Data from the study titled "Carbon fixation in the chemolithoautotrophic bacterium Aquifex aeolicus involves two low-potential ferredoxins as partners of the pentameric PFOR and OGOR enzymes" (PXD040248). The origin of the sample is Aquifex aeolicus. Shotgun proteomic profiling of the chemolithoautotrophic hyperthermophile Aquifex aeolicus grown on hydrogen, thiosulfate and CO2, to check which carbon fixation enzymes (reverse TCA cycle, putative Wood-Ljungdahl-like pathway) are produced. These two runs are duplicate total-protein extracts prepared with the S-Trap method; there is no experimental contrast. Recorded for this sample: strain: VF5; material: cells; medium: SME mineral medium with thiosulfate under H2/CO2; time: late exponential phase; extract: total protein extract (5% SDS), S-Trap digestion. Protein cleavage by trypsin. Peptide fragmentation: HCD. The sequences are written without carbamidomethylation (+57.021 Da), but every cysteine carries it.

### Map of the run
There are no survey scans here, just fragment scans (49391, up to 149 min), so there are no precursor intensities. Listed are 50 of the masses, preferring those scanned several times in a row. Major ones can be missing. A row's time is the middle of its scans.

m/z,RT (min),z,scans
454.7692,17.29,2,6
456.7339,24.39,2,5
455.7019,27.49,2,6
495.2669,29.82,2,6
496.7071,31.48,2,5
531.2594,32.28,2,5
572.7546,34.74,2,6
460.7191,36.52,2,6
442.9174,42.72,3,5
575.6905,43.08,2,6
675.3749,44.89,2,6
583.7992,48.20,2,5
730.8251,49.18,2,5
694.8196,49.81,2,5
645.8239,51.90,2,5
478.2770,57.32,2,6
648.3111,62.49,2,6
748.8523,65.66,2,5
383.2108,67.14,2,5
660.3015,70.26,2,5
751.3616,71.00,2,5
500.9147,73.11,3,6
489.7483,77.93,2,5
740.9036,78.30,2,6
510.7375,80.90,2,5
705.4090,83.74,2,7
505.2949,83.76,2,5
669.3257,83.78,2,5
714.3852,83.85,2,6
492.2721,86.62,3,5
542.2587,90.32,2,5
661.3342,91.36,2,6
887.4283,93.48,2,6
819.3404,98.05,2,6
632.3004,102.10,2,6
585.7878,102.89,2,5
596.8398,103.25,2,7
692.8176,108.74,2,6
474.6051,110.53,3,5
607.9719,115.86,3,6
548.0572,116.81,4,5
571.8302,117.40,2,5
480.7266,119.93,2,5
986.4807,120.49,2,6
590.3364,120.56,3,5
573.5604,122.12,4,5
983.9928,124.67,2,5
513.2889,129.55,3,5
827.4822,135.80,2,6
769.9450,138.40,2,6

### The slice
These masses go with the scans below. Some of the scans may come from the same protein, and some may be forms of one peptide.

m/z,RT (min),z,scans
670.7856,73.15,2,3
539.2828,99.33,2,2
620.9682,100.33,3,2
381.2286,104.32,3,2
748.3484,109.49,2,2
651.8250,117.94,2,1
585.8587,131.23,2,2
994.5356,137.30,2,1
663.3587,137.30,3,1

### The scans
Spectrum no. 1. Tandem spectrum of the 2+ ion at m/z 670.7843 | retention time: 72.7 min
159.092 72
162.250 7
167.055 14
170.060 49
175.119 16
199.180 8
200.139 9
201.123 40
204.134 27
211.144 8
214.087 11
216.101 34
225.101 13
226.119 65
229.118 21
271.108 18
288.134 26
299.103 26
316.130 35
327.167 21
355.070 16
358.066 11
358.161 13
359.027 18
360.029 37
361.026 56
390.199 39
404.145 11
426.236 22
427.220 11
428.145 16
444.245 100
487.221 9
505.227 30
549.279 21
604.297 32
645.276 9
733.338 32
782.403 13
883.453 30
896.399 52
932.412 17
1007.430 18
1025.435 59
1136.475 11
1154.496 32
What it could be: {"WEEYEVDGEGK": "almost certain, 99%"}
Protein: Fumarate reductase iron-sulfur subunit (frdB2, O66892)
Identified fragments: imm W at 159.092, y2 at 204.134, a2 at 288.134, b2 at 316.130, y7-H2O²⁺ at 358.161, y4 at 390.199, y5-H2O at 487.221, y5 at 505.227, y6 at 604.297, y7 at 733.338, y8 at 896.399, y9-H2O at 1007.430, y9 at 1025.435, y10-H2O at 1136.475, y10 at 1154.496

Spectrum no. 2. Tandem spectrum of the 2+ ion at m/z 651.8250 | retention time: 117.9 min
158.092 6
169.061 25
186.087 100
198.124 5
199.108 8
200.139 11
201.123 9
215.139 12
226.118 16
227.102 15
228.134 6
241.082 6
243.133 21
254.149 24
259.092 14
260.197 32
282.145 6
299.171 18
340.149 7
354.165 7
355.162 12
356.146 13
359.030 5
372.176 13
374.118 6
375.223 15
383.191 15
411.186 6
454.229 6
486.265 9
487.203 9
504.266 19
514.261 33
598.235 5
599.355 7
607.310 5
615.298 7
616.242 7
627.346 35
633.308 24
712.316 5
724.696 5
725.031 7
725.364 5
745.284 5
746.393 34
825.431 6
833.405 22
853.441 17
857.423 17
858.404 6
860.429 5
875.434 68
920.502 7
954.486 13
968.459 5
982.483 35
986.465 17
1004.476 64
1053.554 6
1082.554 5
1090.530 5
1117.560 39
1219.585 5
What it could be: {"ANLEELEEDLK": "almost certain, 99%"}
Protein: Endonuclease III (mutY3, O66786)
Identified fragments: a2 at 158.092, b2-NH3 at 169.061, b2 at 186.087, int NL-CO at 200.139, int LE-CO at 215.139, int NL at 228.134, int EE-H2O at 241.082, int LE at 243.133, int EE at 259.092, y2 at 260.197, b3-NH3 at 282.145, b3 at 299.171, int LEE-H2O at 354.165, int LEE at 372.176, int EED at 374.118, y3 at 375.223, b4-NH3 at 411.186, int LEED at 487.203, y4 at 504.266, y5-H2O at 615.298, y5 at 633.308, y6 at 746.393, y7-H2O at 857.423, y7-NH3 at 858.404, y7 at 875.434, y8-H2O at 986.465, y8 at 1004.476, y9 at 1117.560
Probably mixed in: VREEIPEEVPQEVEEIKEEKPEMSEIK (5+), giving b4 at 514.261, y5 at 607.310, b5 at 627.346, y7 at 833.405, b7 at 853.441, b8 at 982.483, y10 at 1219.585

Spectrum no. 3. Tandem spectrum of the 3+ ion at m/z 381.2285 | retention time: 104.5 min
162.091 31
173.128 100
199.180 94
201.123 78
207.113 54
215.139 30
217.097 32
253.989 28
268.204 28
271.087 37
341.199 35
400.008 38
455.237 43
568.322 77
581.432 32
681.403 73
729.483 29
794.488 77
What it could be: {"FSLLLLNHGK": "almost certain, 99%"}
Protein: Endonuclease III (mutY3, O66786)
Identified fragments: int SL-CO at 173.128, int SL at 201.123, a2 at 207.113, b2-H2O at 217.097, y3 at 341.199, y4 at 455.237, y5 at 568.322, y6 at 681.403, y7 at 794.488

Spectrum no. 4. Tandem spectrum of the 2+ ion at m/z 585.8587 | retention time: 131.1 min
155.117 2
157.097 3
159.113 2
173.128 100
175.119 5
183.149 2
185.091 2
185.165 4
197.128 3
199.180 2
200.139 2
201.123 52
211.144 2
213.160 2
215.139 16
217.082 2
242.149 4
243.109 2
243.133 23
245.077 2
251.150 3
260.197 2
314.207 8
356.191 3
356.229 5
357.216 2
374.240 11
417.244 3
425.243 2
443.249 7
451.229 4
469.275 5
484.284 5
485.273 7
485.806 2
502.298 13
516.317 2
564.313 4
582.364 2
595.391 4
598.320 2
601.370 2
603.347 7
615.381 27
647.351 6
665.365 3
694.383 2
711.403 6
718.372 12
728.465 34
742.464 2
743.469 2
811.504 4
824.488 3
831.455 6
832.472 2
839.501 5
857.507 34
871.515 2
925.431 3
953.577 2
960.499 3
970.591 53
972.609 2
What it could be: {"TVLEILQNIK": "almost certain, 99%"}
Protein: Fumarate reductase iron-sulfur subunit (frdB2, O66892)
Identified fragments: a2 at 173.128, int VL-CO at 185.165, b2 at 201.123, int VL at 213.160, int LE-CO at 215.139, int LQ at 242.149, int QN at 243.109, int LE at 243.133, y2 at 260.197, b3 at 314.207, int LQN at 356.191, y3-H2O at 356.229, y3-NH3 at 357.216, y3 at 374.240, b4-H2O at 425.243, b4 at 443.249, int ILQN at 469.275, y4-H2O at 484.284, y4-NH3 at 485.273, y4 at 502.298, y5 at 615.381, y6 at 728.465, y7-H2O at 839.501, y7 at 857.507, y8 at 970.591
Probably mixed in: HIEAITMEIDSVIER (3+), giving y1 at 175.119, b2 at 251.150, y3 at 417.244, b4 at 451.229, b5 at 564.313, y5 at 603.347, b6 at 665.365, y6 at 718.372, y7 at 831.455, y8 at 960.499

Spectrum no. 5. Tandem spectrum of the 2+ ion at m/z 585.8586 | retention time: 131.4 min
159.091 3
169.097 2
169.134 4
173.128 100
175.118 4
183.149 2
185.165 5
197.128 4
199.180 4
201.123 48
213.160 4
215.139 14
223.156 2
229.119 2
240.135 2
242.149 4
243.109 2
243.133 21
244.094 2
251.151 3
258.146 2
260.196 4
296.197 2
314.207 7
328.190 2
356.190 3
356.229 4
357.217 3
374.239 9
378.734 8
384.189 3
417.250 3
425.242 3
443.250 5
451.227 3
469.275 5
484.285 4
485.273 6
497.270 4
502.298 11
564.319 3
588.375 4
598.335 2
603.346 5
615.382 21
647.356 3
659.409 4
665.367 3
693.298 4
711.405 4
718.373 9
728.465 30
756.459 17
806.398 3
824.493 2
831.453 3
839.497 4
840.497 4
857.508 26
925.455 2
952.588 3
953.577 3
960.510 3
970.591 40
Same precursor as scan 4 and at about the same time. The peaks in common include that scan's b4, y2, y3, y4, y5, y6, y7 and y8.
What it could be: {"TVLEILQNIK": "almost certain, 99%"}
Protein: Fumarate reductase iron-sulfur subunit (frdB2, O66892)
Identified fragments: a2 at 173.128, int VL-CO at 185.165, b2 at 201.123, int VL at 213.160, int LE-CO at 215.139, int LQ at 242.149, int QN at 243.109, int LE at 243.133, y2 at 260.196, b3-H2O at 296.197, b3 at 314.207, int LQN at 356.190, y3-H2O at 356.229, y3-NH3 at 357.217, y3 at 374.239, b4-H2O at 425.242, b4 at 443.250, int ILQN at 469.275, y4-H2O at 484.285, y4-NH3 at 485.273, y4 at 502.298, y5 at 615.382, y6 at 728.465, y7-H2O at 839.497, y7 at 857.508, y8-H2O at 952.588, y8 at 970.591
Probably mixed in: HIEAITMEIDSVIER (3+), giving y1 at 175.118, b2 at 251.151, b4 at 451.227, y5 at 603.346, y6 at 718.373, y7 at 831.453

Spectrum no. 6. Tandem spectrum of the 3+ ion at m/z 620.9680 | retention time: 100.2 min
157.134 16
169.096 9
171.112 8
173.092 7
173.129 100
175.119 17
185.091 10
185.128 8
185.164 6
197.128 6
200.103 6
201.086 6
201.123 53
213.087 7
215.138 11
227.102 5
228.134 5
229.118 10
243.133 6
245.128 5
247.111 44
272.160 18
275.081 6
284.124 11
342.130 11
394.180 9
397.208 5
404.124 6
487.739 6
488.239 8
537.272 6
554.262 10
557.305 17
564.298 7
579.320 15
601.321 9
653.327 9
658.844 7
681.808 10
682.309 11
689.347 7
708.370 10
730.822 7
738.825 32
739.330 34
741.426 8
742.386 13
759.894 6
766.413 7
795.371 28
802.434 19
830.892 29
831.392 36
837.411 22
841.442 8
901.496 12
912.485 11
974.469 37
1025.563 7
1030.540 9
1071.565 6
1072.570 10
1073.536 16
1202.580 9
What it could be: unidentified

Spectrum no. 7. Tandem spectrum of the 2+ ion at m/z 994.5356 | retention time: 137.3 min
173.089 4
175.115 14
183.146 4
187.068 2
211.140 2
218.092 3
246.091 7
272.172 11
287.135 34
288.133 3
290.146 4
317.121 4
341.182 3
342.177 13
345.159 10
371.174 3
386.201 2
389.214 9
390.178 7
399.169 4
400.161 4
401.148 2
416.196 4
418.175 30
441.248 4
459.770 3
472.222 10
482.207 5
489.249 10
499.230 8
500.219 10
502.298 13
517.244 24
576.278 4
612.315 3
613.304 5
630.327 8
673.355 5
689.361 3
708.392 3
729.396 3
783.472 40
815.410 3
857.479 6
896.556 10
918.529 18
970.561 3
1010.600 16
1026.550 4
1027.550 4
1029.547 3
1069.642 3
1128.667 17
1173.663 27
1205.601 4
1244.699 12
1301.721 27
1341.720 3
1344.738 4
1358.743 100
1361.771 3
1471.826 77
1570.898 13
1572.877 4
What it could be: {"TANMVIGGAYNLPAIIVDR": "almost certain, 99%"}
Protein: Endonuclease III (mutY3, O66786)
Identified fragments: int NM at 246.091, b3 at 287.135, y2 at 290.146, int NMV at 345.159, y3 at 389.214, a4 at 390.178, b4-H2O at 400.161, b4-NH3 at 401.148, int ANMV at 416.196, b4 at 418.175, a5 at 489.249, b5-H2O at 499.230, b5-NH3 at 500.219, y4 at 502.298, b5 at 517.244, b6-H2O at 612.315, b6-NH3 at 613.304, b6 at 630.327, y7 at 783.472, b9 at 815.410, y8 at 896.556, y9 at 1010.600, y10 at 1173.663, b12 at 1205.601, y11 at 1244.699, y12 at 1301.721, y13-NH3 at 1341.720, y13 at 1358.743, y14 at 1471.826, y15 at 1570.898

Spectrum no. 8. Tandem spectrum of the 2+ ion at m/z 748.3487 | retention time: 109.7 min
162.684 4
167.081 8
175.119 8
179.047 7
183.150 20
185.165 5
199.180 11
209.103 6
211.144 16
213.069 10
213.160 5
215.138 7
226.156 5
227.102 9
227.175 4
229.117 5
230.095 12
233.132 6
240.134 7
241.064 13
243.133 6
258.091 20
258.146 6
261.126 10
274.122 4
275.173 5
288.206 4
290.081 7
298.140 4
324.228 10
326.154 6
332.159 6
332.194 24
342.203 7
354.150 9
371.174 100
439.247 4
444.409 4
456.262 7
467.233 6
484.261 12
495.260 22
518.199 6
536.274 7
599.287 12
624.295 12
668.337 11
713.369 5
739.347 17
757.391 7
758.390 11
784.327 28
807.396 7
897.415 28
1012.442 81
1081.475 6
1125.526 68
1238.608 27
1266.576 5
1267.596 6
What it could be: {"CPILDLCEYGQK": "almost certain, 99%"}
Protein: Endonuclease III (mutY3, O66786)
Identified fragments: int PI-CO at 183.150, int IL-CO at 199.180, int PI at 211.144, int IL at 227.175, int LD at 229.117, a2 at 230.095, b2 at 258.091, y2-NH3 at 258.146, int LC at 274.122, y2 at 275.173, int CE at 290.081, int PIL at 324.228, y3 at 332.194, int ILD at 342.203, b3 at 371.174, a4 at 456.262, b4 at 484.261, y4 at 495.260, b5 at 599.287, y5 at 624.295, y11²⁺ at 668.337, parent-H2O²⁺ at 739.347, y6 at 784.327, y7 at 897.415, y8 at 1012.442, y9 at 1125.526, y10 at 1238.608

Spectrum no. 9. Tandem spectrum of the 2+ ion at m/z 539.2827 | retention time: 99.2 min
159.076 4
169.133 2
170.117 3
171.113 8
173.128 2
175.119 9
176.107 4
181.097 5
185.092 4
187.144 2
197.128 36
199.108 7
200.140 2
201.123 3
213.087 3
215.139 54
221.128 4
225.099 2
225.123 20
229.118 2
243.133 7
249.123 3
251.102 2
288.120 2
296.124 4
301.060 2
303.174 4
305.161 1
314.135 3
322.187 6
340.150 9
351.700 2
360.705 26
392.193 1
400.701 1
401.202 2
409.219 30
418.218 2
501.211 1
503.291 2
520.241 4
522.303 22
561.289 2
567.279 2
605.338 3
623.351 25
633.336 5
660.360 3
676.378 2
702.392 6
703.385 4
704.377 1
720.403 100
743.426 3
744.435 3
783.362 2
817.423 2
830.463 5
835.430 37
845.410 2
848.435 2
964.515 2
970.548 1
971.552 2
What it could be: {"EIDPTLSFR": "almost certain, 99%"}
Protein: Fumarate reductase iron-sulfur subunit (frdB2, O66892)
Identified fragments: int PT-CO at 171.113, int LS-CO at 173.128, y1 at 175.119, int PT-H2O at 181.097, int DP-CO at 185.092, int PT at 199.108, int LS at 201.123, int DP at 213.087, a2 at 215.139, b2-H2O at 225.123, int ID at 229.118, b2 at 243.133, int DPT-H2O at 296.124, y5-H2O²⁺ at 303.174, y2-NH3 at 305.161, int DPT at 314.135, y2 at 322.187, b3-H2O at 340.150, y6-H2O²⁺ at 351.700, y6²⁺ at 360.705, y3-NH3 at 392.193, y3 at 409.219, y7²⁺ at 418.218, y4 at 522.303, y5-H2O at 605.338, y5 at 623.351, y6-H2O at 702.392, y6 at 720.403, y7-H2O at 817.423, y7 at 835.430

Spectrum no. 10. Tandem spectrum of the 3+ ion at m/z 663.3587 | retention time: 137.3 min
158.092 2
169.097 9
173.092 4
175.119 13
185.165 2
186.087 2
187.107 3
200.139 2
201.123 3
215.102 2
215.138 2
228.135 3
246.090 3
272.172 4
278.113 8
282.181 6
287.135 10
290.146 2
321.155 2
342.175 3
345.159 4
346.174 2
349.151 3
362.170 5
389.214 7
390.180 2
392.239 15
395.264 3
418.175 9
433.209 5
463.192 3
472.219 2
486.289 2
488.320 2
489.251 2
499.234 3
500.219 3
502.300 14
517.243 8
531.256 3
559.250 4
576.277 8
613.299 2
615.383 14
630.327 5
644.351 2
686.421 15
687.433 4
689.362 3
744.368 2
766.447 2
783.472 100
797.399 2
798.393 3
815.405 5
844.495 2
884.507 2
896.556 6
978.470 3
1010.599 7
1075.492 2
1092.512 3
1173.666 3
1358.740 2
The same neutral mass as scan 7, in a different charge state and at about the same time. Recurring here: that scan's y2, y3, y4, y7, y8, y9, y10 and y13.
What it could be: {"TANMVIGGAYNLPAIIVDR": "almost certain, 99%"}
Protein: Endonuclease III (mutY3, O66786)
Identified fragments: y1-NH3 at 158.092, int PA at 169.097, b2 at 173.092, y1 at 175.119, int AN at 186.087, int VD-CO at 187.107, int NL-CO at 200.139, int VD at 215.102, int NL at 228.135, int NM at 246.090, int YN at 278.113, int LPA at 282.181, b3 at 287.135, y2 at 290.146, int NMV at 345.159, int AYN at 349.151, y3 at 389.214, a4 at 390.180, y7²⁺ at 392.239, int LPAI at 395.264, b4 at 418.175, a5 at 489.251, b5-H2O at 499.234, b5-NH3 at 500.219, y4 at 502.300, b5 at 517.243, b6-NH3 at 613.299, y5 at 615.383, b6 at 630.327, y6 at 686.421, b8 at 744.368, y7-NH3 at 766.447, y7 at 783.472, b9-H2O at 797.399, b9 at 815.405, y8 at 896.556, b10 at 978.470, y9 at 1010.599, b11-NH3 at 1075.492, b11 at 1092.512, y10 at 1173.666, y13 at 1358.740

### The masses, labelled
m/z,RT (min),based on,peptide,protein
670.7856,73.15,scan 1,WEEYEVDGEGK,frdB2
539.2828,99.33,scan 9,EIDPTLSFR,frdB2
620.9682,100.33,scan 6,unknown,-
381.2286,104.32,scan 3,FSLLLLNHGK,mutY3
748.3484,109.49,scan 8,CPILDLCEYGQK,mutY3
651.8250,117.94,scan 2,ANLEELEEDLK,mutY3
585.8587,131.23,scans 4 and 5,TVLEILQNIK,frdB2
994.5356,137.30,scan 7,TANMVIGGAYNLPAIIVDR,mutY3
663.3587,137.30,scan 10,TANMVIGGAYNLPAIIVDR,mutY3

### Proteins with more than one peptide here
- Scans 1, 4, 5 and 9: 3 peptides of Fumarate reductase iron-sulfur subunit (frdB2, O66892). These scans cover residues 15-44 of its 230 residues.
- Scans 2, 3, 7, 8 and 10: 4 peptides of Endonuclease III (mutY3, O66786). These scans cover residues 85-95, 139-157, 193-202 and 215-226 of its 232 residues.